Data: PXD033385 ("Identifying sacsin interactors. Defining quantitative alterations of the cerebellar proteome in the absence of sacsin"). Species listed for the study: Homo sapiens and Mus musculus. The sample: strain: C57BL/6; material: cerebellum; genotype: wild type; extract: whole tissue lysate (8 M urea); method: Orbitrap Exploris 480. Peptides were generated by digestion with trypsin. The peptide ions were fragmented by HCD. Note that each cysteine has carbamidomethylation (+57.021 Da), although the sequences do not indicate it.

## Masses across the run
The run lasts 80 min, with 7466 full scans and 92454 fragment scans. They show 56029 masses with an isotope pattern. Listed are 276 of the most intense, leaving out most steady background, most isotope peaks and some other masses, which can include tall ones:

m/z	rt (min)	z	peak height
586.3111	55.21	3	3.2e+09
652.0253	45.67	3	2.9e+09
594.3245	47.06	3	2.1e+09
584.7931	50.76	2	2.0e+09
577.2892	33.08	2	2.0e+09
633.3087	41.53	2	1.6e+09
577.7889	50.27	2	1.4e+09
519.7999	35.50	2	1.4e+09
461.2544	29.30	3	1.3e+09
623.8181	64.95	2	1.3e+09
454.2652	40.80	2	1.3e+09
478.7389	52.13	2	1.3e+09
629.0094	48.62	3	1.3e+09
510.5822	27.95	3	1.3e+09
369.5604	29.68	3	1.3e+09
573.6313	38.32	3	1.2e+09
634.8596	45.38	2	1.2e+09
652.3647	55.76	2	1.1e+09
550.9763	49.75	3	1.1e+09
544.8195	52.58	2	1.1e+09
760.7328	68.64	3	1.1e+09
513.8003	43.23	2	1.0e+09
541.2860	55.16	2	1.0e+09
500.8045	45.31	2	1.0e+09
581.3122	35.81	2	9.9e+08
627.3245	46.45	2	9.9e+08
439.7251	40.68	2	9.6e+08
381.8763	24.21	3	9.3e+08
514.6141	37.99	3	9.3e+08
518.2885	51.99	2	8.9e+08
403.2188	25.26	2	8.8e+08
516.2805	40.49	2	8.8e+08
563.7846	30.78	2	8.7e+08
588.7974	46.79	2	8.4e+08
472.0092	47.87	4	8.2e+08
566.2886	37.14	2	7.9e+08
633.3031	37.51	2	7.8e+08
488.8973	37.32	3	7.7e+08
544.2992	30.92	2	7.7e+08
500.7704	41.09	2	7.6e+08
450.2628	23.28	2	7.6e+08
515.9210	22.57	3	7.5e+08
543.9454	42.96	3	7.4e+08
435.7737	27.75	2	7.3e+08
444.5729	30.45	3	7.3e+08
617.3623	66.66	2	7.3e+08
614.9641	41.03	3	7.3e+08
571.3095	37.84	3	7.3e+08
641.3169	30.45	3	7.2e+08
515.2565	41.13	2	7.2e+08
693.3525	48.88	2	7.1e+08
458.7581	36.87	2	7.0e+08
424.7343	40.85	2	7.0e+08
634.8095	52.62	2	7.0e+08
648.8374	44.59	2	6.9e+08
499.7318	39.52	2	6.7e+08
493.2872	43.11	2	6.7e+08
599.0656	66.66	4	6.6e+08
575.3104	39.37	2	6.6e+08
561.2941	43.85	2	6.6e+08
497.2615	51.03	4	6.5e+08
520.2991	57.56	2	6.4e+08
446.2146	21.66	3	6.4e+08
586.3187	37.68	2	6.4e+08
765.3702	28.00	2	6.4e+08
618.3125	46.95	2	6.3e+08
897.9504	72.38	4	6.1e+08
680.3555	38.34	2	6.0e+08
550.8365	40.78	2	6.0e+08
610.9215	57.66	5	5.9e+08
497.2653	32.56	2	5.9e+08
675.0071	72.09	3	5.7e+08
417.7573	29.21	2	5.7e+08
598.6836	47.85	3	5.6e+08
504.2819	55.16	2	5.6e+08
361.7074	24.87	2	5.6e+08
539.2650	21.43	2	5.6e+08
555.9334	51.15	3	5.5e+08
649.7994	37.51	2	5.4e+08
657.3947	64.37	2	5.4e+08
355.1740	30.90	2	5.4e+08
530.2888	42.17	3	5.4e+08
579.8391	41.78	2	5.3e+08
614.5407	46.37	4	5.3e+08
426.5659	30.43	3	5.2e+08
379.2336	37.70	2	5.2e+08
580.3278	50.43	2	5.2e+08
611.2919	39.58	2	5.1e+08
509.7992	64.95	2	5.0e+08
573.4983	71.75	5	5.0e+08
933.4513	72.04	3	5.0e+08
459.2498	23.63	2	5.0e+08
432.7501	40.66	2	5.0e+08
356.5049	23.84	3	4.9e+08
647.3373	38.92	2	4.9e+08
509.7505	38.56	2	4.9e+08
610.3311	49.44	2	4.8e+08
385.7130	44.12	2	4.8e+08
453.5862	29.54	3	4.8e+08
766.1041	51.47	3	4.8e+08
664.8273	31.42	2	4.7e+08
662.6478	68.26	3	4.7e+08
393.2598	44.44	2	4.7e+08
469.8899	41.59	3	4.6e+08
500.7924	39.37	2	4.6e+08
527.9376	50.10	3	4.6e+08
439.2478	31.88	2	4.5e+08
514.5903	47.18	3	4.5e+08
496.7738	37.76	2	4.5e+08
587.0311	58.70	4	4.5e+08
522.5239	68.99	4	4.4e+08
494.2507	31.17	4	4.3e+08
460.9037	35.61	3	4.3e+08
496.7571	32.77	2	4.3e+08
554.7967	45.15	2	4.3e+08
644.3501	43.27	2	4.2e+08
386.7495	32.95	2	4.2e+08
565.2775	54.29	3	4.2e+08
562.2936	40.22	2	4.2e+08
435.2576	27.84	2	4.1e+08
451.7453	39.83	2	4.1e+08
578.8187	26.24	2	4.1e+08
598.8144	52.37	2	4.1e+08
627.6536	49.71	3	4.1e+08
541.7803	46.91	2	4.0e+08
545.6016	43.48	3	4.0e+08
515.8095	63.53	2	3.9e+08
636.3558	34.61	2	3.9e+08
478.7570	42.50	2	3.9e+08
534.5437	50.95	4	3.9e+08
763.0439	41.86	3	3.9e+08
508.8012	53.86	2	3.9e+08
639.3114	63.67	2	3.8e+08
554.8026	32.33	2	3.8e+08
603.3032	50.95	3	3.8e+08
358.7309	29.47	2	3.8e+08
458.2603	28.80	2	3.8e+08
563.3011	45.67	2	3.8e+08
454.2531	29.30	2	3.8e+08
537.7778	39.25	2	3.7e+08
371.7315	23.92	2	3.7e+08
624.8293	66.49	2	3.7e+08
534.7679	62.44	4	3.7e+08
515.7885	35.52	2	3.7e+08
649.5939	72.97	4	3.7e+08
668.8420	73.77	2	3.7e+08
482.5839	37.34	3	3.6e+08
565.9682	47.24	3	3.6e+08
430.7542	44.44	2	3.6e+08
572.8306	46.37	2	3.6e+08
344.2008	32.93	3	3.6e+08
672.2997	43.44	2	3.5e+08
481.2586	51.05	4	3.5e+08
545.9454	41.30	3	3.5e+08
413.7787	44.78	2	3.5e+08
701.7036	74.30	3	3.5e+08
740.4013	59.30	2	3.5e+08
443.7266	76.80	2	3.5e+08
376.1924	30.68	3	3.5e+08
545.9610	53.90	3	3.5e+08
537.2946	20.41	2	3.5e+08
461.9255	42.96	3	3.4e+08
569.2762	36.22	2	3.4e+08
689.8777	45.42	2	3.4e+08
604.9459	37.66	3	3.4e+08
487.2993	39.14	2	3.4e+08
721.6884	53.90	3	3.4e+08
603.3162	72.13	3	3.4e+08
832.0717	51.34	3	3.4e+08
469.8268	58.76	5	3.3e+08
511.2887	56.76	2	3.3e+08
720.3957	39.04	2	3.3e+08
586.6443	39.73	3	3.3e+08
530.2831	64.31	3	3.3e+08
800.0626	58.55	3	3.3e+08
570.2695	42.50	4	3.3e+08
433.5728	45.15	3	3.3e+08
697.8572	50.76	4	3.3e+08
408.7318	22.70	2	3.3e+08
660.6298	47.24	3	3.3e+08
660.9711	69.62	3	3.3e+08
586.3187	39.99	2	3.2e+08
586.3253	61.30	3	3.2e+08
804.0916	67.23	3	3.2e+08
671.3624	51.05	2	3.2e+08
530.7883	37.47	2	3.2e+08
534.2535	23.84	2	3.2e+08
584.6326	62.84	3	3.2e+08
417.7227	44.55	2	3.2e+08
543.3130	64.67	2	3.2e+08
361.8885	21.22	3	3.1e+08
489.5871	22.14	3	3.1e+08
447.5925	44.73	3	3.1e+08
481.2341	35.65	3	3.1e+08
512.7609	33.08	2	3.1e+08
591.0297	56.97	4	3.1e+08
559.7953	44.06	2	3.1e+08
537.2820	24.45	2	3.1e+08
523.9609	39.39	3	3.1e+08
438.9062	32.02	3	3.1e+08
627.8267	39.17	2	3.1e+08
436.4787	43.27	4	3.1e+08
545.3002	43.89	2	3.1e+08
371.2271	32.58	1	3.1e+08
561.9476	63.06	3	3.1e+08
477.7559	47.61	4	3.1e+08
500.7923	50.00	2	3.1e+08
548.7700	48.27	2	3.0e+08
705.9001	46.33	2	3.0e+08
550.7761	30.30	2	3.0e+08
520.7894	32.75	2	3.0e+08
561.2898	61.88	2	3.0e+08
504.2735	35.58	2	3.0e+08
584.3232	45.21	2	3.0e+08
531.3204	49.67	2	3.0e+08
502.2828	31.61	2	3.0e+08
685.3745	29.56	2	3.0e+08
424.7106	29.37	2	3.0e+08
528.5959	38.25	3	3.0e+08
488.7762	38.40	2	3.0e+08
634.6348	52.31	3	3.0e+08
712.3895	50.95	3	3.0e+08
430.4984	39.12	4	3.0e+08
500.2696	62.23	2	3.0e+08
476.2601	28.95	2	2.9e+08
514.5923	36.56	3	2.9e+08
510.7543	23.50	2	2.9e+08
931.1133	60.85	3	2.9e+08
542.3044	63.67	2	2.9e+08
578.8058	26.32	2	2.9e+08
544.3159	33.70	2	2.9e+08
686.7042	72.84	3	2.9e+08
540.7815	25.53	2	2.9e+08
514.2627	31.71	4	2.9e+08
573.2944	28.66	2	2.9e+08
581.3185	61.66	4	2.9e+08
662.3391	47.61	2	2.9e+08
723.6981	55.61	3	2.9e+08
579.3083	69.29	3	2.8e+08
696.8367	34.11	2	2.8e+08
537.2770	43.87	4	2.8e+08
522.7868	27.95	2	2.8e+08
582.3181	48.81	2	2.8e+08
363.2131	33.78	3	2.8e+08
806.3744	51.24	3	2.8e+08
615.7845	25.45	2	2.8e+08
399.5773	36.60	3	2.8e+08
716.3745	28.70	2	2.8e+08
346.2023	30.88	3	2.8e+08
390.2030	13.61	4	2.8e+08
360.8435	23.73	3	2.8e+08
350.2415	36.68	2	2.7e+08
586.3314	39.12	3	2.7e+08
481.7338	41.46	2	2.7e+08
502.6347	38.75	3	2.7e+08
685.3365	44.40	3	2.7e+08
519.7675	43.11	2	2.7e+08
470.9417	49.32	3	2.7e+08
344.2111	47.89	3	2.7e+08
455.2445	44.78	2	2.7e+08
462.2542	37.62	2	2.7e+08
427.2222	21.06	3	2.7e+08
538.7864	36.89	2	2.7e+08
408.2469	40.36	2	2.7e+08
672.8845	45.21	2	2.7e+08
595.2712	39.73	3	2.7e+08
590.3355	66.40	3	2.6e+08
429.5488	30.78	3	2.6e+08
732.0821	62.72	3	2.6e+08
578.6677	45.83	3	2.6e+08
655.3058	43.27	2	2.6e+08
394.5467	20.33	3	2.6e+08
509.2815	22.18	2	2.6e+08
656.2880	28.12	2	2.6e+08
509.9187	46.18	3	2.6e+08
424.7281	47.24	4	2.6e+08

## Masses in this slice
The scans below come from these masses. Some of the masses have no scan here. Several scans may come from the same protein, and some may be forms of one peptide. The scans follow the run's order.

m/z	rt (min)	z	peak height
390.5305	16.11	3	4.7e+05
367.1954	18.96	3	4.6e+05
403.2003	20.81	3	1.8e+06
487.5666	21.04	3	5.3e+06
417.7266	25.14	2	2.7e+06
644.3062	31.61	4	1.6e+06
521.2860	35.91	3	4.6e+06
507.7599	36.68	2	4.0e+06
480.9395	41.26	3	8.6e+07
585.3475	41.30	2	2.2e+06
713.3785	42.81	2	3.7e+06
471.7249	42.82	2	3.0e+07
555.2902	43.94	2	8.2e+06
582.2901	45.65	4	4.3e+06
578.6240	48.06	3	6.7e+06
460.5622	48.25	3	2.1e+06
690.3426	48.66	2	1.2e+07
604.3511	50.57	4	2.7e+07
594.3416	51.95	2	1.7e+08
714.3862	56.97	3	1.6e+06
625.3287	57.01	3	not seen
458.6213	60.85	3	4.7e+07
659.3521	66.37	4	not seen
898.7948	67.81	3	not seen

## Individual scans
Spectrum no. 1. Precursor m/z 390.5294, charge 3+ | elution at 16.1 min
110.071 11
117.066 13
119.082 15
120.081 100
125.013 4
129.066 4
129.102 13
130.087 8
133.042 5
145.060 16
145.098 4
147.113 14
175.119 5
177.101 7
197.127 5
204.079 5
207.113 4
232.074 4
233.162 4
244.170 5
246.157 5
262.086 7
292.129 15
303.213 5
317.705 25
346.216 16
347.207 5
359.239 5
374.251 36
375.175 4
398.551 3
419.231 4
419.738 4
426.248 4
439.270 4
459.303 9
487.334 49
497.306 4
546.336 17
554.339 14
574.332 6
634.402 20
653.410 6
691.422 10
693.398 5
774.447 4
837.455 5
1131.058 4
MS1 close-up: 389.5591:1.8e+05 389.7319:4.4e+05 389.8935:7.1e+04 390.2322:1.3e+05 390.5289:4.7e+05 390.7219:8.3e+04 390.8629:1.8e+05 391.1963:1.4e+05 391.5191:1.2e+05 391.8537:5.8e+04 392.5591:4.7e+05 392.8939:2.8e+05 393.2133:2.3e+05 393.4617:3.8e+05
Assignment: TCAGSFSGVRK
Match confidence: almost certain
Source protein: Tubulin-specific chaperone cofactor E-like protein (Tbcel, Q8C5W3)
Fragment assignments: 120.081 = immonium F | 546.336 = y(5) | 147.113 = y(1) | 129.102 = y(1)-H2O | 459.303 = y(4) | 130.087 = y(1)-NH3 | 262.086 = b(2) | 837.455 = y(8) | 133.042 = immonium C(cam) | 693.398 = y(6) | 303.213 = y(2) | 347.207 = y(6)++ | 419.231 = y(8)++
Probable second peptide in the scan: SGFLARK (2+, m/z 389.73): 145.060 = b(2) | 292.129 = b(3) | 374.251 = y(3) | 487.334 = y(4) | 634.402 = y(5) | 691.422 = y(6)

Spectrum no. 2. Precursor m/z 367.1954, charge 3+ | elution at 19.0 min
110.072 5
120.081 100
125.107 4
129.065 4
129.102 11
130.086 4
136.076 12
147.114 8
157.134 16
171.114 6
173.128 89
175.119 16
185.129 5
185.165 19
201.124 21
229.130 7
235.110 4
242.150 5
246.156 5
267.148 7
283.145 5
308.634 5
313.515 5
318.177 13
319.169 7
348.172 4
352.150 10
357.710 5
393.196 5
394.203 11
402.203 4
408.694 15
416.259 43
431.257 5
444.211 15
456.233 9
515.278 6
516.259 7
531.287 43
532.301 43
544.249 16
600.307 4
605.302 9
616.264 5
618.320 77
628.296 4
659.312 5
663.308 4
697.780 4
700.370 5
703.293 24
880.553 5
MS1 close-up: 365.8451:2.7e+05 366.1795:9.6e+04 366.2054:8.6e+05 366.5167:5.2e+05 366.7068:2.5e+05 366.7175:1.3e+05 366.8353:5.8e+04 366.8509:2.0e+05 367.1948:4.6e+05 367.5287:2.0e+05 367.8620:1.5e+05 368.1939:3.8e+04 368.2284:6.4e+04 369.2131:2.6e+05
Assignment: LVALSCHGSR
Match confidence: almost certain
Source protein: Protein TANC1 (Tanc1, Q0VGY8)
Fragment assignments: 703.293 = y(6) | 185.165 = a(2) | 175.119 = y(1) | 408.694 = y(7)++ | 444.211 = y(8)++ | 352.150 = y(6)++ | 456.233 = y(4) | 319.169 = y(3) | 308.634 = y(5)++ | 110.072 = immonium H | 616.264 = y(5)

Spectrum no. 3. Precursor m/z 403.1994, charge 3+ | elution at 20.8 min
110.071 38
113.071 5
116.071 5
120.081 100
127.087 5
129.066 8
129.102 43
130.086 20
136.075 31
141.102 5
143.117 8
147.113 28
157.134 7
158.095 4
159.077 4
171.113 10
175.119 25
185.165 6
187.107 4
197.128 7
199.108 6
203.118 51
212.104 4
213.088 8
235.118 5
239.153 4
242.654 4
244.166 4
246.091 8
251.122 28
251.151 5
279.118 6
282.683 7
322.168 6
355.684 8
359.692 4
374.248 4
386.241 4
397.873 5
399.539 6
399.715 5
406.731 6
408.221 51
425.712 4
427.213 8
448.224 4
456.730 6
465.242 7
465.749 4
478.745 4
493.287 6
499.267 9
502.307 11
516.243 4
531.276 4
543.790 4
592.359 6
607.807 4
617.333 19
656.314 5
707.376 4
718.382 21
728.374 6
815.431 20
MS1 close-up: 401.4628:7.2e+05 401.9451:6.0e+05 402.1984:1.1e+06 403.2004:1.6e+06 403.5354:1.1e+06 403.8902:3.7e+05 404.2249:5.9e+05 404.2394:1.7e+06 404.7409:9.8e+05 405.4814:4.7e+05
Assignment: FMNPTDQARK
Match confidence: almost certain
Source protein: WW domain-binding protein 11 (Wbp11, Q923D5)
Fragment assignments: 120.081 = immonium F | 408.221 = y(7)++ | 129.102 = y(1)-H2O | 147.113 = y(1) | 251.122 = a(2) | 718.382 = y(6) | 130.086 = y(1)-NH3 | 815.431 = y(7) | 617.333 = y(5) | 502.307 = y(4) | 171.113 = PT-CO internal | 246.091 = MN internal | 465.242 = y(8)++ | 456.730 = y(8)-NH3++ | 279.118 = b(2) | 199.108 = PT internal | 399.715 = y(7)-NH3++ | 374.248 = y(3) | 212.104 = NP internal | 359.692 = y(6)++

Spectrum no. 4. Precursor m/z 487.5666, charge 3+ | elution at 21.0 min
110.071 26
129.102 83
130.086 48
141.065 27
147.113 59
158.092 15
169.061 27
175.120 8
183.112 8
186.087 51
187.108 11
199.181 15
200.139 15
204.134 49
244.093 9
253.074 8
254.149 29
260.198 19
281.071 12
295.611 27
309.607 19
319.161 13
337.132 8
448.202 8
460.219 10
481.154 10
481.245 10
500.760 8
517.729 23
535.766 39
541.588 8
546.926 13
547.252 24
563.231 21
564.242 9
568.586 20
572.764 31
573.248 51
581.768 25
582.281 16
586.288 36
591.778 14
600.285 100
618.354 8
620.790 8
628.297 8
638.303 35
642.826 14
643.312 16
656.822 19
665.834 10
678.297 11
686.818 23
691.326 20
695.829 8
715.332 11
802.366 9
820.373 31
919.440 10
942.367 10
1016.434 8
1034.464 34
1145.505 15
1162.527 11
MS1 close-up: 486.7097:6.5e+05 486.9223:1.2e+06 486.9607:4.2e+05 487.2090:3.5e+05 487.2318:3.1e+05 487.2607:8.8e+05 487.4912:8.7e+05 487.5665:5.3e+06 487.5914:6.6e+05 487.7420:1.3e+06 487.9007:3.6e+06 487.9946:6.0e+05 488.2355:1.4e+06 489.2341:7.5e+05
Assignment: ANIQDVEKDEDGK
Match confidence: almost certain
Source protein: High mobility group nucleosome-binding domain-containing protein 5 (Hmgn5, Q9JL35)
Fragment assignments: 129.102 = y(1)-H2O | 147.113 = y(1) | 186.087 = b(2) | 573.248 = y(10)-NH3++ | 204.134 = y(2) | 130.086 = y(1)-NH3 | 638.303 = y(11)++ | 1034.464 = y(9) | 820.373 = y(7) | 572.764 = y(10)-H2O++ | 169.061 = b(2)-NH3 | 581.768 = y(10)++ | 517.729 = y(9)++ | 686.818 = y(12)-NH3++ | 563.231 = y(5) | 691.326 = y(6) | 158.092 = a(2) | 1145.505 = y(10)-NH3 | 319.161 = y(3) | 187.108 = y(2)-NH3 | 1162.527 = y(10) | 460.219 = y(8)++ | 919.440 = y(8) | 802.366 = y(7)-H2O | 244.093 = QD internal | 448.202 = y(4) | 1016.434 = y(9)-H2O

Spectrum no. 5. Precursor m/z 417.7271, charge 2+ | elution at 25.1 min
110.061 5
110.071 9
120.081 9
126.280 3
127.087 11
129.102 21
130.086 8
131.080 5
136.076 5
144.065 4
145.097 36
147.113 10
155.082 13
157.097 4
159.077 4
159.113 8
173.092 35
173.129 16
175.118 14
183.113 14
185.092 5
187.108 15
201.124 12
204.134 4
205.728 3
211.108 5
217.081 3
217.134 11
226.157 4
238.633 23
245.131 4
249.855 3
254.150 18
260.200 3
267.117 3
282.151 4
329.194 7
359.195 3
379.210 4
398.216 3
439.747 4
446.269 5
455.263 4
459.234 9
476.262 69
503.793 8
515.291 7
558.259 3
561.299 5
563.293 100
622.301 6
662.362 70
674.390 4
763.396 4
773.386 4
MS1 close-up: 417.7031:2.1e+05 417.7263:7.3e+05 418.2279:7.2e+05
Assignment: ATVSPGRF
Match confidence: almost certain
Source protein: Transmembrane protein 177 (Tmem177, Q8BPE4)
Fragment assignments: 563.293 = y(5) | 662.362 = y(6) | 476.262 = y(4) | 145.097 = a(2) | 173.092 = b(2) | 238.633 = y(4)++ | 254.150 = b(3)-H2O | 173.129 = TV-CO internal | 187.108 = VS internal | 183.113 = TV-H2O internal | 155.082 = b(2)-H2O | 201.124 = TV internal | 120.081 = immonium F | 459.234 = y(4)-NH3 | 159.113 = VS-CO internal | 185.092 = SP internal | 282.151 = y(5)++ | 157.097 = SP-CO internal | 379.210 = y(3) | 398.216 = SPGR internal | 359.195 = b(4)

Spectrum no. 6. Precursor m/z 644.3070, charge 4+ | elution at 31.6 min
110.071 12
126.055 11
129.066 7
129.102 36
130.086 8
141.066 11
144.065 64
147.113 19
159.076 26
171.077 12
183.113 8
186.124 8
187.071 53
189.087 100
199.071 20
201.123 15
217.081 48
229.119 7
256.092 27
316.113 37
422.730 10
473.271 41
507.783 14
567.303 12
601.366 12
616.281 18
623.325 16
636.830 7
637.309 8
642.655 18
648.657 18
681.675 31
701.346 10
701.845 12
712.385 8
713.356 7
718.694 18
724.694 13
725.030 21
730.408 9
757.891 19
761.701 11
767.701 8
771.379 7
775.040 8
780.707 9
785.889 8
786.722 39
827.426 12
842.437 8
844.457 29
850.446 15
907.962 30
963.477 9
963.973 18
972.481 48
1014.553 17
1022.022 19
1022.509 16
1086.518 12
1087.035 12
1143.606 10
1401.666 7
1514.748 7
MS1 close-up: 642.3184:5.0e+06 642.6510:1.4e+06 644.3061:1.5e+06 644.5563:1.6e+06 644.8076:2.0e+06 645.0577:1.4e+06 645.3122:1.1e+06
Assignment: DTGEEVEDGKIEEEGLNEKPGTAK
Match confidence: almost certain
Source protein: High mobility group nucleosome-binding domain-containing protein 5 (Hmgn5, Q9JL35)
Fragment assignments: 189.087 = a(2) | 187.071 = GE internal | 217.081 = b(2) | 972.481 = y(18)++ | 473.271 = y(5) | 786.722 = y(22)+++ | 316.113 = GEE internal | 129.102 = y(1)-H2O | 681.675 = y(19)+++ | 907.962 = y(17)++ | 844.457 = y(8) | 256.092 = b(3)-H2O | 159.076 = TG internal | 725.030 = y(20)+++ 13C | 199.071 = b(2)-H2O | 1022.022 = y(19)++ | 757.891 = y(14)++ | 147.113 = y(1) | 648.657 = y(18)+++ | 963.973 = y(18)-NH3++ | 1014.553 = y(10) | 201.123 = y(2)-NH3 | 850.446 = y(16)++ | 507.783 = y(10)++ | 724.694 = y(20)+++ | 701.845 = y(13)++ 13C | 1086.518 = y(20)++ | 827.426 = y(8)-NH3 | 567.303 = y(16)+++ | 601.366 = y(6) | 141.066 = TG-H2O internal | 701.346 = y(13)++ | 1143.606 = y(11) | 422.730 = y(8)++ | 730.408 = y(7) | 963.477 = y(18)-H2O++ | 767.701 = y(21)+++ | 130.086 = y(1)-NH3 | 712.385 = y(7)-H2O | 186.124 = GK internal | 1401.666 = y(13) | 229.119 = EV internal | 636.830 = y(12)++ | 1514.748 = y(14)

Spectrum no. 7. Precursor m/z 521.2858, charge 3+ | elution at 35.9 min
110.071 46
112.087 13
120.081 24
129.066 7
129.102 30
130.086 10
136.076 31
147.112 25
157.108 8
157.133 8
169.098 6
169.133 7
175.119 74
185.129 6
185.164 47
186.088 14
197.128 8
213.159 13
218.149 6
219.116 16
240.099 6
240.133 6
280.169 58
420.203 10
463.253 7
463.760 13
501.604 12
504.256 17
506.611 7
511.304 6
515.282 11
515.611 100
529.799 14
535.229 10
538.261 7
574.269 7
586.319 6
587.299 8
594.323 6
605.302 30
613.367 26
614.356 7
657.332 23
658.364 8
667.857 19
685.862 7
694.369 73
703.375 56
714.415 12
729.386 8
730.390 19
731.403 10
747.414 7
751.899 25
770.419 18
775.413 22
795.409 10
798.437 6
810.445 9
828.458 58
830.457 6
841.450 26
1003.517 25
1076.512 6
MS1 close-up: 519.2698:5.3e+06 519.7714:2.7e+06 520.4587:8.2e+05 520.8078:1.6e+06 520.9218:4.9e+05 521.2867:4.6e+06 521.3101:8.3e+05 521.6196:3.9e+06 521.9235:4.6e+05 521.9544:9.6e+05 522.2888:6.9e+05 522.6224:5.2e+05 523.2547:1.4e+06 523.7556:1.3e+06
Assignment: RAFETVAIDRLDR
Match confidence: more likely than not
Other contenders: RAFETVALDRLDR (less likely)
The sequence fits with Ile and with Leu.
Source protein: Potassium/sodium hyperpolarization-activated cyclic nucleotide-gated channel 2 (Hcn2, O88703) (or a close relative)
Fragment assignments, assuming the first: 515.611 = p-NH3+++ | 175.119 = y(1) | 694.369 = b(12)++ | 280.169 = y(4)++ | 703.375 = y(12)++ | 605.302 = b(5) | 841.450 = y(7)-NH3 | 1003.517 = b(9) | 120.081 = immonium F | 657.332 = y(5)-NH3 | 775.413 = b(7) | 667.857 = y(11)++ | 770.419 = y(6)-NH3 | 504.256 = b(4) | 529.799 = y(9)++ | 112.087 = immonium R-NH3 | 515.282 = p-H2O+++ | 157.108 = y(1)-H2O | 587.299 = b(5)-H2O | 157.133 = AI-CO internal | 685.862 = b(12)-NH3++ | 747.414 = a(7) | 594.323 = y(10)++ | 185.129 = AI internal

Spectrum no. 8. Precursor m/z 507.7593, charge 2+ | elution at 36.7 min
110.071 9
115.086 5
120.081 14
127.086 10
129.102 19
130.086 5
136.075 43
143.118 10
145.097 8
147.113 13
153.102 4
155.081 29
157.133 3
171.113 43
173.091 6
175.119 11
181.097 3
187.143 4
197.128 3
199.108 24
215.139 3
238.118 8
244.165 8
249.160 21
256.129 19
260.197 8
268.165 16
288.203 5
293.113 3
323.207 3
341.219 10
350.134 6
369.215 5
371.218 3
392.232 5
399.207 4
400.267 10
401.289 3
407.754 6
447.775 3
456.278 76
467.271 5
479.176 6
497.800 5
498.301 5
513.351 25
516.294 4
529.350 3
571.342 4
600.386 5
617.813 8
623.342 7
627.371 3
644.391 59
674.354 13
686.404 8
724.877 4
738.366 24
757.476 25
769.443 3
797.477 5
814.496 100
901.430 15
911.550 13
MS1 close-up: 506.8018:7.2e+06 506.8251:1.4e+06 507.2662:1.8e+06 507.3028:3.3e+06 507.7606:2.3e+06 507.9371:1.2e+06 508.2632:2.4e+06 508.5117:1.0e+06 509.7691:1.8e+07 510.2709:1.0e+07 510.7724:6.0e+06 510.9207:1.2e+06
Assignment: LYDAYELK
Match confidence: almost certain
Source protein: Annexin A5 (Anxa5, P48036)
Fragment assignments: 136.075 = immonium Y | 738.366 = y(6) | 249.160 = a(2) | 129.102 = y(1)-H2O | 901.430 = y(7) | 147.113 = y(1) | 260.197 = y(2) | 623.342 = y(5) | 130.086 = y(1)-NH3

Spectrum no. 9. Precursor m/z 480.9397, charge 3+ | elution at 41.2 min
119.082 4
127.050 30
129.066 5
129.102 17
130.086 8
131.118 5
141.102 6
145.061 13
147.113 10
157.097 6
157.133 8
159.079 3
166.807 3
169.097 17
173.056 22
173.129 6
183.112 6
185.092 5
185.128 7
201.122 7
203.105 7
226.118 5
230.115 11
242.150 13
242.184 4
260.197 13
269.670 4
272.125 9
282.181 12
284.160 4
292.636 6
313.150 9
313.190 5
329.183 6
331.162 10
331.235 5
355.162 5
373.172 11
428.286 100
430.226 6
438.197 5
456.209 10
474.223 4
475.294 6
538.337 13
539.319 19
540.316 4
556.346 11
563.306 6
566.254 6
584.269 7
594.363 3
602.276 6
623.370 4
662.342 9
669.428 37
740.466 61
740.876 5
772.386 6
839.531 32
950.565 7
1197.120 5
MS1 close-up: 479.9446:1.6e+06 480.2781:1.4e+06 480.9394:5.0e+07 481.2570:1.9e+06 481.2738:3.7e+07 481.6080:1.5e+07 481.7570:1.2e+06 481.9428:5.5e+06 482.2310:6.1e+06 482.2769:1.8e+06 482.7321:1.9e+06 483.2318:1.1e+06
Assignment: GDVTTQVALQPALK
Match confidence: almost certain
Source protein: Superoxide dismutase [Mn], mitochondrial (Sod2, P09671)
Fragment assignments: 428.286 = y(4) | 740.466 = y(7) | 669.428 = y(6) | 839.531 = y(8) | 173.056 = b(2) | 539.319 = y(5)-NH3 | 169.097 = PA internal | 129.102 = y(1)-H2O | 260.197 = y(2) | 242.150 = LQ internal | 145.061 = a(2) | 282.181 = PAL internal | 373.172 = b(4) | 556.346 = y(5) | 230.115 = TQ internal | 331.162 = TTQ internal | 456.209 = b(5)-H2O | 147.113 = y(1) | 272.125 = b(3) | 313.150 = TTQ-H2O internal | 130.086 = y(1)-NH3 | 157.133 = AL-CO internal | 201.122 = VT internal | 950.565 = y(9)-NH3 | 584.269 = b(6)-H2O | 185.128 = AL internal | 203.105 = TT internal | 602.276 = b(6) | 173.129 = VT-CO internal | 772.386 = b(8) | 329.183 = TQV internal | 141.102 = PA-CO internal | 183.112 = VT-H2O internal | 226.118 = QP internal | 355.162 = b(4)-H2O | 185.092 = TT-H2O internal | 331.235 = y(3) | 474.223 = b(5)

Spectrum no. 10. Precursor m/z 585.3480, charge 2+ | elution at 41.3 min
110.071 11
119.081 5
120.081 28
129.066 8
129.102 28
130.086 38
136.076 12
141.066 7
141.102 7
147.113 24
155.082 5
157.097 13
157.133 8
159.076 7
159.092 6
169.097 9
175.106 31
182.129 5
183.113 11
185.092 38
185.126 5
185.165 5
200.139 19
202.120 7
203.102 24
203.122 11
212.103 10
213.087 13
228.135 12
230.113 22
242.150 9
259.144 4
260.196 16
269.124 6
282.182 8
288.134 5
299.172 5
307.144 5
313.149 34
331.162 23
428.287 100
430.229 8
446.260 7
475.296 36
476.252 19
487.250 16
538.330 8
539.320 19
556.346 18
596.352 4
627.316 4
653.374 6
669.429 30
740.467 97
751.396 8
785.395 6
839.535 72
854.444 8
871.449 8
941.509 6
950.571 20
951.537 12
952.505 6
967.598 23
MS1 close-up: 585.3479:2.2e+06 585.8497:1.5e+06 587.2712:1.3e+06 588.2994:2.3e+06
Relative to scan 9, the neutral mass is about 271.12 Da lighter. The peaks in common include scan 9's y(1), y(2), y(4), y(5), y(6), y(7) and y(8). Moved by the same mass: that scan's b(5) to 203.102 (b(2) here), b(6) to 331.162 (b(3) here).
Assignment: TTQVALQPALK
Match confidence: almost certain
Source protein: Superoxide dismutase [Mn], mitochondrial (Sod2, P09671)
Fragment assignments: 428.287 = y(4) | 740.467 = y(7) | 839.535 = y(8) | 185.092 = b(2)-H2O | 130.086 = y(1)-NH3 | 313.149 = b(3)-H2O | 175.106 = a(2) | 669.429 = y(6) | 129.102 = y(1)-H2O | 203.102 = b(2) | 147.113 = y(1) | 967.598 = y(9) | 331.162 = b(3) | 230.113 = TQ internal | 950.571 = y(9)-NH3 | 539.320 = y(5)-NH3 | 200.139 = QV-CO internal | 556.346 = y(5) | 260.196 = y(2) | 228.135 = QV internal | 212.103 = TQ-H2O internal | 242.150 = LQ internal | 169.097 = PA internal | 157.133 = AL-CO internal | 430.229 = b(4) | 282.182 = PAL internal | 202.120 = TQ-CO internal | 141.102 = PA-CO internal | 185.126 = AL internal | 299.172 = QVA internal

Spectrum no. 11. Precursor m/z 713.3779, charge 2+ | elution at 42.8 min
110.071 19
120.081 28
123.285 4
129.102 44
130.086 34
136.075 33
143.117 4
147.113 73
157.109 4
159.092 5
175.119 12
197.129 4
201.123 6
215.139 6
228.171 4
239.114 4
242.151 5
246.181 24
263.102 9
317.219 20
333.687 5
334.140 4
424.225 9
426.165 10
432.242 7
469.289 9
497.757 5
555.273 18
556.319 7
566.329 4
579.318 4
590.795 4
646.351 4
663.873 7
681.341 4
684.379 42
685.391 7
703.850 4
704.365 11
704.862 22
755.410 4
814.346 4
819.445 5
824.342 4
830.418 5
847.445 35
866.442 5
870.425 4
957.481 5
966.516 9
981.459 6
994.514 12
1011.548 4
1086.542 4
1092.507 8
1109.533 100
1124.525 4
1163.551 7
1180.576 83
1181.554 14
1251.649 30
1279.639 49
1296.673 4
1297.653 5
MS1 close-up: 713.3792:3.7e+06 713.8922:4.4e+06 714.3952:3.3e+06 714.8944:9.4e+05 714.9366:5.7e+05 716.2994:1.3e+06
Assignment: RAQLSQYFDAVK
Match confidence: almost certain
Source protein: WW domain-binding protein 11 (Wbp11, Q923D5)
Fragment assignments: 1109.533 = b(9) | 1180.576 = b(10) | 147.113 = y(1) | 1279.639 = b(11) | 129.102 = y(1)-H2O | 684.379 = b(6) | 847.445 = b(7) | 130.086 = y(1)-NH3 | 136.075 = immonium Y | 1251.649 = y(11)-H2O | 120.081 = immonium F | 246.181 = y(2) | 704.862 = p-NH3++ | 317.219 = y(3) | 555.273 = b(9)++ | 994.514 = b(8) | 704.365 = p-H2O++ | 426.165 = YFD internal | 424.225 = b(7)++ | 469.289 = b(4) | 263.102 = FD internal | 966.516 = a(8) | 1092.507 = b(9)-NH3 | 556.319 = b(5) | 1163.551 = b(10)-NH3 | 432.242 = y(4) | 201.123 = LS internal | 333.687 = b(6)-H2O++ | 957.481 = y(8) | 497.757 = b(8)++ | 819.445 = a(7) | 242.151 = QL internal | 830.418 = b(7)-NH3 | 870.425 = y(7) | 579.318 = y(5) | 590.795 = b(10)++ | 334.140 = FDA internal | 228.171 = y(2)-H2O

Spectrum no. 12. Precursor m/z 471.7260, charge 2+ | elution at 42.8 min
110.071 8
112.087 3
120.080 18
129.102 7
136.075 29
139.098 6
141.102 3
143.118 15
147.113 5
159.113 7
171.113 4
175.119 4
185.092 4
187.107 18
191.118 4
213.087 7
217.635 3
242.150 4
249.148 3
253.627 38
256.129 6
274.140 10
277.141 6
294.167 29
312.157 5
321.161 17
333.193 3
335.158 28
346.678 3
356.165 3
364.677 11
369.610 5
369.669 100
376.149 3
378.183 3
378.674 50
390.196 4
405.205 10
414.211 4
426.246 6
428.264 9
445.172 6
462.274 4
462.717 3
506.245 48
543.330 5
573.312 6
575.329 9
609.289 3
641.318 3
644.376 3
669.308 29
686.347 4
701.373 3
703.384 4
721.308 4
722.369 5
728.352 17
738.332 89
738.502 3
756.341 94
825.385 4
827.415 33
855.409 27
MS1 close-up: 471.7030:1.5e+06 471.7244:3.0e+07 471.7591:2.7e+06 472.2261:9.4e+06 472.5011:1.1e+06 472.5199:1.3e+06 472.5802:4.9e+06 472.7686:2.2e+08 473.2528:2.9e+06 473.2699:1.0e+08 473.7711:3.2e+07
Assignment: none found

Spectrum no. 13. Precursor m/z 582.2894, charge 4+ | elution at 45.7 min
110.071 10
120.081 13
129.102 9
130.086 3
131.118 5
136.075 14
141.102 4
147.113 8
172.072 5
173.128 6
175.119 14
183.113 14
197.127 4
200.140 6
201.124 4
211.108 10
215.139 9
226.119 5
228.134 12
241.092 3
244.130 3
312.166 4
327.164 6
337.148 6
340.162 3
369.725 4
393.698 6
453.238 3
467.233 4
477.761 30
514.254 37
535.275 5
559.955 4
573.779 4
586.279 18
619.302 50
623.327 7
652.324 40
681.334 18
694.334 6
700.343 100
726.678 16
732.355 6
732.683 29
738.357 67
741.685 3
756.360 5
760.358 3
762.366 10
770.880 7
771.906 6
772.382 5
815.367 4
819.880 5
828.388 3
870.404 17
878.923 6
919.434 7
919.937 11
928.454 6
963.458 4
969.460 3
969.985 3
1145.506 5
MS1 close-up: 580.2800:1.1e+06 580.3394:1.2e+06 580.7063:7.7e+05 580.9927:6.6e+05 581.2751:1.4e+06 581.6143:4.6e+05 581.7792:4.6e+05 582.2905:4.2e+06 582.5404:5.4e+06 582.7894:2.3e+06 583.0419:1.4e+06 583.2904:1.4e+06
Assignment: LNGSVVTDGEREDSERFFIR
Match confidence: almost certain
Source protein: Tubulin-specific chaperone cofactor E-like protein (Tbcel, Q8C5W3)
Fragment assignments: 700.343 = y(18)+++ | 738.357 = y(19)+++ | 619.302 = y(15)+++ | 652.324 = y(16)+++ | 514.254 = y(12)+++ | 477.761 = y(7)++ | 681.334 = y(17)+++ | 586.279 = y(14)+++ | 870.404 = y(14)-NH3++ | 183.113 = VT-H2O internal | 175.119 = y(1) | 120.081 = immonium F | 228.134 = b(2) | 919.937 = y(15)-NH3++ | 211.108 = b(2)-NH3 | 762.366 = y(12)-NH3++ | 770.880 = y(12)++ | 878.923 = y(14)++ | 173.128 = VT-CO internal | 928.454 = y(15)++ | 200.140 = a(2) | 172.072 = NG internal | 535.275 = y(8)++ | 819.880 = y(13)-NH3++ | 226.119 = GSV-H2O internal | 369.725 = y(5)++ | 201.124 = VT internal | 244.130 = GSV internal | 828.388 = y(13)++

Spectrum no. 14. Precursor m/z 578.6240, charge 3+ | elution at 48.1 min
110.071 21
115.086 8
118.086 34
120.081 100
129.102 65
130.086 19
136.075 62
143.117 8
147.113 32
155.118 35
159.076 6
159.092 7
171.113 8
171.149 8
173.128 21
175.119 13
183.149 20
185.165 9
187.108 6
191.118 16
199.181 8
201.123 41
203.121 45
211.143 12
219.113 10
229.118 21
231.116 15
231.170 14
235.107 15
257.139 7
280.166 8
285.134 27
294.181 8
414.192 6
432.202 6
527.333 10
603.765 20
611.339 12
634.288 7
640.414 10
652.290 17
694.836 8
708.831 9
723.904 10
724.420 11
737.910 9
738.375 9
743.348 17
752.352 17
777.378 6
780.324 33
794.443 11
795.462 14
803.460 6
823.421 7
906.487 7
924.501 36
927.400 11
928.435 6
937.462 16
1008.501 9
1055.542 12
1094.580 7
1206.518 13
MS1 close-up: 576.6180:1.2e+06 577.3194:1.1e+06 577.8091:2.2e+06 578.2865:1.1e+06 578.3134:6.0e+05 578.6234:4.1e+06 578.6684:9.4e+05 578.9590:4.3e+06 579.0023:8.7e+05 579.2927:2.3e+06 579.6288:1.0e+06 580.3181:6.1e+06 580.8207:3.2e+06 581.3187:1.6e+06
Assignment: DFKQDGEKEEPLSIV
Match confidence: highly likely
Source protein: High mobility group nucleosome-binding domain-containing protein 5 (Hmgn5, Q9JL35)
Fragment assignments: 120.081 = immonium F | 118.086 = y(1) | 603.765 = b(10)++ | 743.348 = b(13)-H2O++ | 752.352 = b(13)++ | 652.290 = b(11)++ | 235.107 = a(2) | 231.170 = y(2) | 1206.518 = b(10) | 708.831 = b(12)++ | 634.288 = b(5)
Probable second peptide in the scan: VMEALSLYTK (2+, m/z 577.81): 147.113 = y(1) | 231.116 = b(2) | 611.339 = y(5) | 724.420 = y(6) | 795.462 = y(7) | 924.501 = y(8) | 1008.501 = b(9) | 1055.542 = y(9)

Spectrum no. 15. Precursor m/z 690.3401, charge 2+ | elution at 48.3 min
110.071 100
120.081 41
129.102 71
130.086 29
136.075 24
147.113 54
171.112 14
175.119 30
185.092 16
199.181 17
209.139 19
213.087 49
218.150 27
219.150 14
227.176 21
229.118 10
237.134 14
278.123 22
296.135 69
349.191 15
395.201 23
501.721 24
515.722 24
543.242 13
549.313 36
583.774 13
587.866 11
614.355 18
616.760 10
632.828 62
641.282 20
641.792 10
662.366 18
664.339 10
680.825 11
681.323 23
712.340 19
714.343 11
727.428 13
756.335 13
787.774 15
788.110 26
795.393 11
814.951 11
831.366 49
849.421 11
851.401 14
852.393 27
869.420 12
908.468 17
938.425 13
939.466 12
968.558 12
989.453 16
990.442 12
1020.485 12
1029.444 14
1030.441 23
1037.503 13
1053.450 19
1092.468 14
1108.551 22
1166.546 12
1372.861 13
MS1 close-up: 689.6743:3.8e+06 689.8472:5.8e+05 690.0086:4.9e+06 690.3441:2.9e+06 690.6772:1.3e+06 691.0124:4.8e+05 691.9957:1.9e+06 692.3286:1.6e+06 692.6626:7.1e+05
Assignment: DRAEMIDFNIR
Match confidence: almost certain
Source protein: Junctional adhesion molecule B (Jam2, Q9JI59)
Fragment assignments: 632.828 = y(10)++ | 831.366 = b(7) | 120.081 = immonium F | 549.313 = y(4) | 175.119 = y(1) | 681.323 = p-H2O++ | 1108.551 = y(9) | 908.468 = y(7) | 1092.468 = b(9) | 1037.503 = y(8) | 1020.485 = y(8)-NH3 | 664.339 = y(5)

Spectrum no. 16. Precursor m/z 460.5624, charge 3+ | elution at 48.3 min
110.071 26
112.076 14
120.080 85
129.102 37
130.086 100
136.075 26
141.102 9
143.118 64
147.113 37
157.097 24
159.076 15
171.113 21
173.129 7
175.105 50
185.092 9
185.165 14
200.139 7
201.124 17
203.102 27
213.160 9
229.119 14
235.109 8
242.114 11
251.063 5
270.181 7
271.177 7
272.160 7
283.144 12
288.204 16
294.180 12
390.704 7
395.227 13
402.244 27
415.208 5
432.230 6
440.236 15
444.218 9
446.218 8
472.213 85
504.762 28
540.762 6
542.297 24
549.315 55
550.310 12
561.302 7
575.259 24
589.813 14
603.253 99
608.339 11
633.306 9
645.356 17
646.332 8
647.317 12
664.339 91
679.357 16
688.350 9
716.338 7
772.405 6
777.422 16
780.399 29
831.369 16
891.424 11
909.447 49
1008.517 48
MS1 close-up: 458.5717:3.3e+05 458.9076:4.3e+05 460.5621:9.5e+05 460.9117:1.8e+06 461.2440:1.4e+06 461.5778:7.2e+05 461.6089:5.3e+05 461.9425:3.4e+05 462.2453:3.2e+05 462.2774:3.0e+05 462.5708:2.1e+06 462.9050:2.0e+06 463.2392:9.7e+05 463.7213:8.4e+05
Same neutral mass as scan 15, at another charge and at about the same time. The peaks in common include scan 15's b(7), y(4) and y(5).
Assignment: DRAEMIDFNIR
Match confidence: almost certain
Source protein: Junctional adhesion molecule B (Jam2, Q9JI59)
Fragment assignments: 603.253 = b(5) | 664.339 = y(5) | 120.080 = immonium F | 472.213 = b(4) | 549.315 = y(4) | 402.244 = y(3) | 575.259 = a(5) | 831.369 = b(7) | 288.204 = y(2) | 777.422 = y(6) | 647.317 = y(5)-NH3 | 444.218 = a(4) | 646.332 = y(5)-H2O | 446.218 = y(7)-NH3++ | 271.177 = y(2)-NH3 | 716.338 = b(6)
Probable second peptide in the scan: TTGIVETHFTFK (3+, m/z 460.91): 147.113 = y(1) | 203.102 = b(2) | 294.180 = y(2) | 395.227 = y(3) | 542.297 = y(4) | 679.357 = y(5) | 780.399 = y(6) | 909.447 = y(7) | 1008.517 = y(8)

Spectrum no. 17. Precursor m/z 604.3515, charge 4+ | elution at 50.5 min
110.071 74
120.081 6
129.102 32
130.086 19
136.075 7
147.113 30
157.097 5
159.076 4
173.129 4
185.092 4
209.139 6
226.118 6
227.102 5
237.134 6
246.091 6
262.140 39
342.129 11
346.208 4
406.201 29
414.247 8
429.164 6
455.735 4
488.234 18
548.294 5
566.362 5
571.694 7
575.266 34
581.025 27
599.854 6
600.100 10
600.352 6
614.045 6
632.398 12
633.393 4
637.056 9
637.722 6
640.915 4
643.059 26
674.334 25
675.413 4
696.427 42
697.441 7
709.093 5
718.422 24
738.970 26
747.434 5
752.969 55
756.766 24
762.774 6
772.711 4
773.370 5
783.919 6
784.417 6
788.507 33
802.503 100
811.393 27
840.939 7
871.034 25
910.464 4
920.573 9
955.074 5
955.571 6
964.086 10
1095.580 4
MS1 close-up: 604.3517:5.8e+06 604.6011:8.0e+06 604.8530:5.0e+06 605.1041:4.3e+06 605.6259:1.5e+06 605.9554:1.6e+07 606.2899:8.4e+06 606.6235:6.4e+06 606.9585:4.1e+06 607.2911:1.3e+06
Assignment: GTGVVTRRPLILQLVHVSPEDK
Match confidence: almost certain
Source protein: Dynamin-1-like protein (Dnm1l, Q8K1M6)
Fragment assignments: 802.503 = b(15)++ | 110.071 = immonium H | 752.969 = b(14)++ | 696.427 = b(13)++ | 262.140 = y(2) | 575.266 = y(5) | 129.102 = y(1)-H2O | 147.113 = y(1) | 406.201 = y(7)++ | 581.025 = b(16)+++ | 811.393 = y(7) | 643.059 = b(18)+++ | 871.034 = b(16)++ | 674.334 = y(6) | 718.422 = b(20)+++ | 756.766 = b(21)+++ | 130.086 = y(1)-NH3 | 488.234 = y(4) | 632.398 = b(12)++ | 342.129 = PED internal | 964.086 = b(18)++ | 600.100 = p-NH3++++ | 920.573 = b(17)++ | 414.247 = b(8)++ | 237.134 = VH internal | 600.352 = p-NH3++++ 13C | 955.571 = b(18)-NH3++ | 429.164 = SPED internal | 209.139 = VH-CO internal | 599.854 = p-H2O++++ | 614.045 = b(17)+++ | 157.097 = GV internal | 227.102 = PE internal | 955.074 = b(18)-H2O++ | 185.092 = SP internal | 675.413 = b(19)+++ | 455.735 = y(8)++ | 910.464 = y(8) | 159.076 = b(2)

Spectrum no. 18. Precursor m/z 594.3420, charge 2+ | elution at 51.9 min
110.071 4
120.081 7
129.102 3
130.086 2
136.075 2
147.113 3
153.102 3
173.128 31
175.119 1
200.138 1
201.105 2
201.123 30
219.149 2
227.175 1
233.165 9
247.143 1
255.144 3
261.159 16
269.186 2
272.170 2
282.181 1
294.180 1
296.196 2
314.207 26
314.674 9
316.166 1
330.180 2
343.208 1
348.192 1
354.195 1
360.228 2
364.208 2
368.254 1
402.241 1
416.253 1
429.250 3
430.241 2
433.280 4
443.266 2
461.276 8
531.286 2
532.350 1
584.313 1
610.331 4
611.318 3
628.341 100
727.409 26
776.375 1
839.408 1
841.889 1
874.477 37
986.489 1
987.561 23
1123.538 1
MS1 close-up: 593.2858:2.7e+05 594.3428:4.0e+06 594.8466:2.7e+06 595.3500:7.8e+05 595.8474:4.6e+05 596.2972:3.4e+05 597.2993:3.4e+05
Assignment: SILFVPTSAPR
Match confidence: almost certain
Source protein: Endoplasmin (Hsp90b1, P08113)
Fragment assignments: 628.341 = y(6) | 874.477 = y(8) | 173.128 = a(2) | 201.123 = b(2) | 314.207 = b(3) | 727.409 = y(7) | 987.561 = y(9) | 261.159 = LF internal | 314.674 = y(6)++ | 233.165 = LF-CO internal | 461.276 = b(4) | 120.081 = immonium F | 610.331 = y(6)-H2O | 433.280 = a(4) | 611.318 = y(6)-NH3 | 255.144 = y(2)-NH3 | 531.286 = y(5) | 219.149 = FV-CO internal | 430.241 = y(4) | 360.228 = LFV internal | 296.196 = b(3)-H2O | 443.266 = b(4)-H2O | 272.170 = y(2) | 364.208 = y(7)++ | 175.119 = y(1) | 227.175 = IL internal | 343.208 = y(3) | 247.143 = FV internal

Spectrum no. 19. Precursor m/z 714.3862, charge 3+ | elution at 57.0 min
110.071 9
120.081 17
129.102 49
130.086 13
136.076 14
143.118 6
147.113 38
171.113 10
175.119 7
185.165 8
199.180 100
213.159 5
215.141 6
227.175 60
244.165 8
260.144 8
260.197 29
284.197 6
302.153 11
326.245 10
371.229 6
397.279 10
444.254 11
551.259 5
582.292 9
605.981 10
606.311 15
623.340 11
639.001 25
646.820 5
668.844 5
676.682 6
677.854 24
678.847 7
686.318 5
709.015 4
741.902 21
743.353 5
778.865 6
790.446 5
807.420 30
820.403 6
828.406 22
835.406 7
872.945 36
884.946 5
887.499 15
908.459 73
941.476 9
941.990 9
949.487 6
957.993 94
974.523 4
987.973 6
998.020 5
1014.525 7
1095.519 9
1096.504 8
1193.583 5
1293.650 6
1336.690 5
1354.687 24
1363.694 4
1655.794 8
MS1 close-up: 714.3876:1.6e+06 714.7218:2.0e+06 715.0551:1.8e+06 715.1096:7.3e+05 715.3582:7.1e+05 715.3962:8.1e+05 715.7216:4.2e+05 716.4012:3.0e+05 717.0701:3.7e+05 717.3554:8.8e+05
Against scan 8, this peptide measures about 1126.63 Da heavier. The peaks in common include that scan's y(1), y(2) and y(5).
Assignment: LIVAMMKPSRLYDAYELK
Match confidence: almost certain
Source protein: Annexin A5 (Anxa5, P48036)
Fragment assignments: 199.180 = a(2) | 957.993 = y(16)++ | 908.459 = y(15)++ | 227.175 = b(2) | 129.102 = y(1)-H2O | 147.113 = y(1) | 872.945 = y(14)++ | 807.420 = y(13)++ | 260.197 = y(2) | 639.001 = y(16)+++ | 677.854 = y(11)++ | 1354.687 = y(11) | 741.902 = y(12)++ | 606.311 = y(5)-NH3 | 136.076 = immonium Y | 130.086 = y(1)-NH3 | 302.153 = VAM internal | 623.340 = y(5) | 326.245 = b(3) | 397.279 = b(4) | 171.113 = VA internal | 941.476 = b(16)++ | 185.165 = IV-CO internal | 260.144 = MK internal | 1014.525 = y(8) | 284.197 = IVA internal | 949.487 = y(16)-NH3++ | 143.118 = VA-CO internal | 371.229 = y(3)-H2O | 668.844 = y(11)-H2O++ | 1336.690 = y(11)-H2O | 213.159 = IV internal | 998.020 = b(17)++

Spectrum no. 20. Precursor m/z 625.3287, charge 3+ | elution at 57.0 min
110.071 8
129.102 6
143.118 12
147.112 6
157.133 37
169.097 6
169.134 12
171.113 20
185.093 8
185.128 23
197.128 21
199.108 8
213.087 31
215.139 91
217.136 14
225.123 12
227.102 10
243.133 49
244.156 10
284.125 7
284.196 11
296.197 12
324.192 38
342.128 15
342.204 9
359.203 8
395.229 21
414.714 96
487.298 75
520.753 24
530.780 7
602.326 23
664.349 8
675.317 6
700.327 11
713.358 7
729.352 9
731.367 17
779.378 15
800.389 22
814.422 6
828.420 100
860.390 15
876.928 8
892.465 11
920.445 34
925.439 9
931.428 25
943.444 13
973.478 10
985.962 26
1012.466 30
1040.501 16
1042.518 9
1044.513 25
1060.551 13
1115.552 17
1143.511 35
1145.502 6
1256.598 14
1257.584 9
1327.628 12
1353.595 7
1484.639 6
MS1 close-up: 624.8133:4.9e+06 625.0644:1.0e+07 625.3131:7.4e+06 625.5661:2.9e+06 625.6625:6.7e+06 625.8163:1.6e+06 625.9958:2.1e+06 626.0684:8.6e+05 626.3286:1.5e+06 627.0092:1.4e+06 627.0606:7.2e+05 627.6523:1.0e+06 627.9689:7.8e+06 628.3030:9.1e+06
Assignment: LASVLNTDPALDSELTSK
Match confidence: highly likely
Source protein: Dipeptidyl peptidase 3 (Dpp3, Q99KK7)
Fragment assignments: 157.133 = a(2) | 185.128 = b(2) | 779.378 = y(7) | 1060.551 = y(10) | 892.465 = y(8) | 664.349 = y(6) | 530.780 = y(10)++ | 147.112 = y(1) | 129.102 = y(1)-H2O | 814.422 = b(8)

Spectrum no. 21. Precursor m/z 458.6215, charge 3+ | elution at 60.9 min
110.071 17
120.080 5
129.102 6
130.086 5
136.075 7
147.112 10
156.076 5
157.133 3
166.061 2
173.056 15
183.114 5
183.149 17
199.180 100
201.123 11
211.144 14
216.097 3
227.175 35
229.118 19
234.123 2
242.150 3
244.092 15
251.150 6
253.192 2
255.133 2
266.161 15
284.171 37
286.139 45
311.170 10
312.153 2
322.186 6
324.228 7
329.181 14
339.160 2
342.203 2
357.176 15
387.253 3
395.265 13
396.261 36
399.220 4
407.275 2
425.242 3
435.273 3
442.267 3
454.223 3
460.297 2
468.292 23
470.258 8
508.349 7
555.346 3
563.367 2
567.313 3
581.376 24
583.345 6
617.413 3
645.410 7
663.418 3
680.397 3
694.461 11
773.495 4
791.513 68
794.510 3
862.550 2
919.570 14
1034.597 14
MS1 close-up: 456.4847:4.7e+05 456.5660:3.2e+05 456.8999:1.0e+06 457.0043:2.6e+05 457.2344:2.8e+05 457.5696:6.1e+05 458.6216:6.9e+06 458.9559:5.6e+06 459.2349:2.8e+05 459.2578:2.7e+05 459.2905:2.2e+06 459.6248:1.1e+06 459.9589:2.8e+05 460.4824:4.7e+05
Assignment: LLLDGAPLIAIHK
Match confidence: almost certain
Source protein: Haloacid dehalogenase-like hydrolase domain-containing protein 2 (Hdhd2, Q3UGR5)
Fragment assignments: 199.180 = a(2) | 791.513 = y(7) | 286.139 = LDG internal | 284.171 = y(2) | 396.261 = y(7)++ | 227.175 = b(2) | 581.376 = y(5) | 468.292 = y(4) | 229.118 = LD internal | 110.071 = immonium H | 183.149 = PL-CO internal | 173.056 = DG internal | 244.092 = DGA internal | 266.161 = y(2)-H2O | 357.176 = LDGA internal | 211.144 = PL internal | 919.570 = y(9) | 1034.597 = y(10) | 395.265 = APLI internal | 201.123 = LD-CO internal | 694.461 = y(6) | 147.112 = y(1) | 645.410 = PLIAIH internal | 324.228 = PLI internal | 508.349 = PLIAI internal | 129.102 = y(1)-H2O | 322.186 = AIH internal | 583.345 = b(6) | 251.150 = IH internal | 130.086 = y(1)-NH3 | 399.220 = LLDG internal | 435.273 = IAIH internal | 555.346 = a(6) | 680.397 = b(7) | 342.203 = LLD internal | 862.550 = y(8)

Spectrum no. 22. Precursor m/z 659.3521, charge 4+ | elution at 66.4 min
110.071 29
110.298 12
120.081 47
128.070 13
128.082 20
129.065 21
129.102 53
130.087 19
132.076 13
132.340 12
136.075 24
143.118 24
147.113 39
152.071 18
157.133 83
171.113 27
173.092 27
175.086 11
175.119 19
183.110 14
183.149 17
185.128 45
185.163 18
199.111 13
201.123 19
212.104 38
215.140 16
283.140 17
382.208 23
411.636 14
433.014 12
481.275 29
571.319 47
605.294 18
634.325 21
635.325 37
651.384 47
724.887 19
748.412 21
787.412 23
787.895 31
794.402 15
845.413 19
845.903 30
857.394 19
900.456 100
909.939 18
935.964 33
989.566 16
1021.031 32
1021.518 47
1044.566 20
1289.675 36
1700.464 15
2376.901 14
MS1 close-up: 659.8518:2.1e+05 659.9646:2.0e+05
Assignment: PNAVVIGLAPEHFHYQLLNQAFR
Match confidence: almost certain
Source protein: Haloacid dehalogenase-like hydrolase domain-containing protein 2 (Hdhd2, Q3UGR5)
Fragment assignments: 900.456 = y(14)++ | 157.133 = LA-CO internal | 120.081 = immonium F | 651.384 = b(7) | 185.128 = LA internal | 212.104 = b(2) | 635.325 = y(5) | 1289.675 = y(10) | 935.964 = y(15)++ | 1021.031 = y(17)++ | 110.071 = immonium H | 481.275 = b(5) | 171.113 = AV internal | 143.118 = AV-CO internal | 136.075 = immonium Y | 787.412 = y(12)++ | 382.208 = b(4) | 748.412 = y(6) | 1044.566 = b(11)-NH3 | 175.119 = y(1) | 283.140 = b(3) | 989.566 = y(8)

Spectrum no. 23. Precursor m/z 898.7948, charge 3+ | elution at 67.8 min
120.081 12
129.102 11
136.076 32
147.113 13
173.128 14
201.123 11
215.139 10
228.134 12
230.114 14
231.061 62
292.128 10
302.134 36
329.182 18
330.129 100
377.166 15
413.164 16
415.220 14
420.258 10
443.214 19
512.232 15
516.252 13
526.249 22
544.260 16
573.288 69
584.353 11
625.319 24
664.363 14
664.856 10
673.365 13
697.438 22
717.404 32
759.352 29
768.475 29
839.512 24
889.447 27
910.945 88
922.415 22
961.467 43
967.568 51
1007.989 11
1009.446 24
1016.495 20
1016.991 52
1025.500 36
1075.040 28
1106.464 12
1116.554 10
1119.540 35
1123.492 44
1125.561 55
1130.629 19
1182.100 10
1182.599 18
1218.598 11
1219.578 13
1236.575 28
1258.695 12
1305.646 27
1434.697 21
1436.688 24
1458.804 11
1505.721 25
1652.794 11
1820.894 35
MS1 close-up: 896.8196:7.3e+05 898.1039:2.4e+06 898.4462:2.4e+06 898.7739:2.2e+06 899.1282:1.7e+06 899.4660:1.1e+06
Assignment: TRINVLAAQYQSLLNSYGEPVDDK
Match confidence: almost certain
Source protein: Dynamin-1-like protein (Dnm1l, Q8K1M6)
Fragment assignments: 330.129 = VDD internal | 573.288 = y(5) | 967.568 = b(9) | 1123.492 = y(10) | 136.076 = immonium Y | 759.352 = y(7) | 768.475 = b(7) | 1236.575 = y(11) | 1009.446 = y(9) | 1436.688 = y(13) | 839.512 = b(8) | 922.415 = y(8) | 697.438 = b(6) | 1130.629 = b(10) | 329.182 = QSL internal | 377.166 = y(3) | 664.363 = b(12)-H2O++ | 147.113 = y(1) | 673.365 = b(12)++ | 1258.695 = b(11) | 1106.464 = y(10)-NH3 | 584.353 = b(5) | 129.102 = y(1)-H2O | 1458.804 = b(13) | 420.258 = b(8)++ | 664.856 = b(12)-NH3++

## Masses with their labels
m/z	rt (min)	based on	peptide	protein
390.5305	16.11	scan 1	TCAGSFSGVRK	Tbcel
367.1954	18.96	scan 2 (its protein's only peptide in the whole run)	LVALSCHGSR	Tanc1 (rests on one peptide)
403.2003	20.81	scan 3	FMNPTDQARK	Wbp11
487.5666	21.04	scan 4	ANIQDVEKDEDGK	Hmgn5
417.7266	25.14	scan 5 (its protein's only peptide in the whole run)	ATVSPGRF	Tmem177 (rests on one peptide)
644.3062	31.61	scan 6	DTGEEVEDGKIEEEGLNEKPGTAK	Hmgn5
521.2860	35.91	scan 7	RAFETVAIDRLDR (I or L uncertain)	Hcn2 (or a close relative)
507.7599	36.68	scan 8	LYDAYELK	Anxa5
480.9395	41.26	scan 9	GDVTTQVALQPALK	Sod2
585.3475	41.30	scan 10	TTQVALQPALK	Sod2
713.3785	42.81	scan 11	RAQLSQYFDAVK	Wbp11
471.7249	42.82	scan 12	unlabelled	-
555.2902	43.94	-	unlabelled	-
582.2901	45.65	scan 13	LNGSVVTDGEREDSERFFIR	Tbcel
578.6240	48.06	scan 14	DFKQDGEKEEPLSIV	Hmgn5
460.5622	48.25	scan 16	DRAEMIDFNIR	Jam2
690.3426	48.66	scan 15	DRAEMIDFNIR	Jam2
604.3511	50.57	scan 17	GTGVVTRRPLILQLVHVSPEDK	Dnm1l
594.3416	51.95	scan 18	SILFVPTSAPR	Hsp90b1
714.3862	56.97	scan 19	LIVAMMKPSRLYDAYELK	Anxa5
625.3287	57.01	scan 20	LASVLNTDPALDSELTSK	Dpp3
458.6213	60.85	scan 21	LLLDGAPLIAIHK	Hdhd2
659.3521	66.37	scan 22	PNAVVIGLAPEHFHYQLLNQAFR	Hdhd2
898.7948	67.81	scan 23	TRINVLAAQYQSLLNSYGEPVDDK	Dnm1l

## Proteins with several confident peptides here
- Scans 1 and 13: 2 peptides of Tubulin-specific chaperone cofactor E-like protein (Tbcel, Q8C5W3). These scans cover residues 120-130 and 287-306 of its 424 residues.
- Scans 3 and 11: 2 peptides of WW domain-binding protein 11 (Wbp11, Q923D5). These scans cover residues 14-23 and 118-129 of its 641 residues.
- Scans 4, 6 and 14: 3 peptides of High mobility group nucleosome-binding domain-containing protein 5 (Hmgn5, Q9JL35). These scans cover residues 127-139, 143-166 and 392-406 of its 406 residues.
- Scans 8 and 19: 2 peptides of Annexin A5 (Anxa5, P48036). These scans cover residues 78-95 of its 319 residues.
- Scans 9 and 10: 2 peptides of Superoxide dismutase [Mn], mitochondrial (Sod2, P09671). These scans cover residues 76-89 of its 222 residues.
- Scans 17 and 23: 2 peptides of Dynamin-1-like protein (Dnm1l, Q8K1M6). These scans cover residues 54-75 and 306-329 of its 736 residues.
- Scans 21 and 22: 2 peptides of Haloacid dehalogenase-like hydrolase domain-containing protein 2 (Hdhd2, Q3UGR5). These scans cover residues 110-145 of its 259 residues.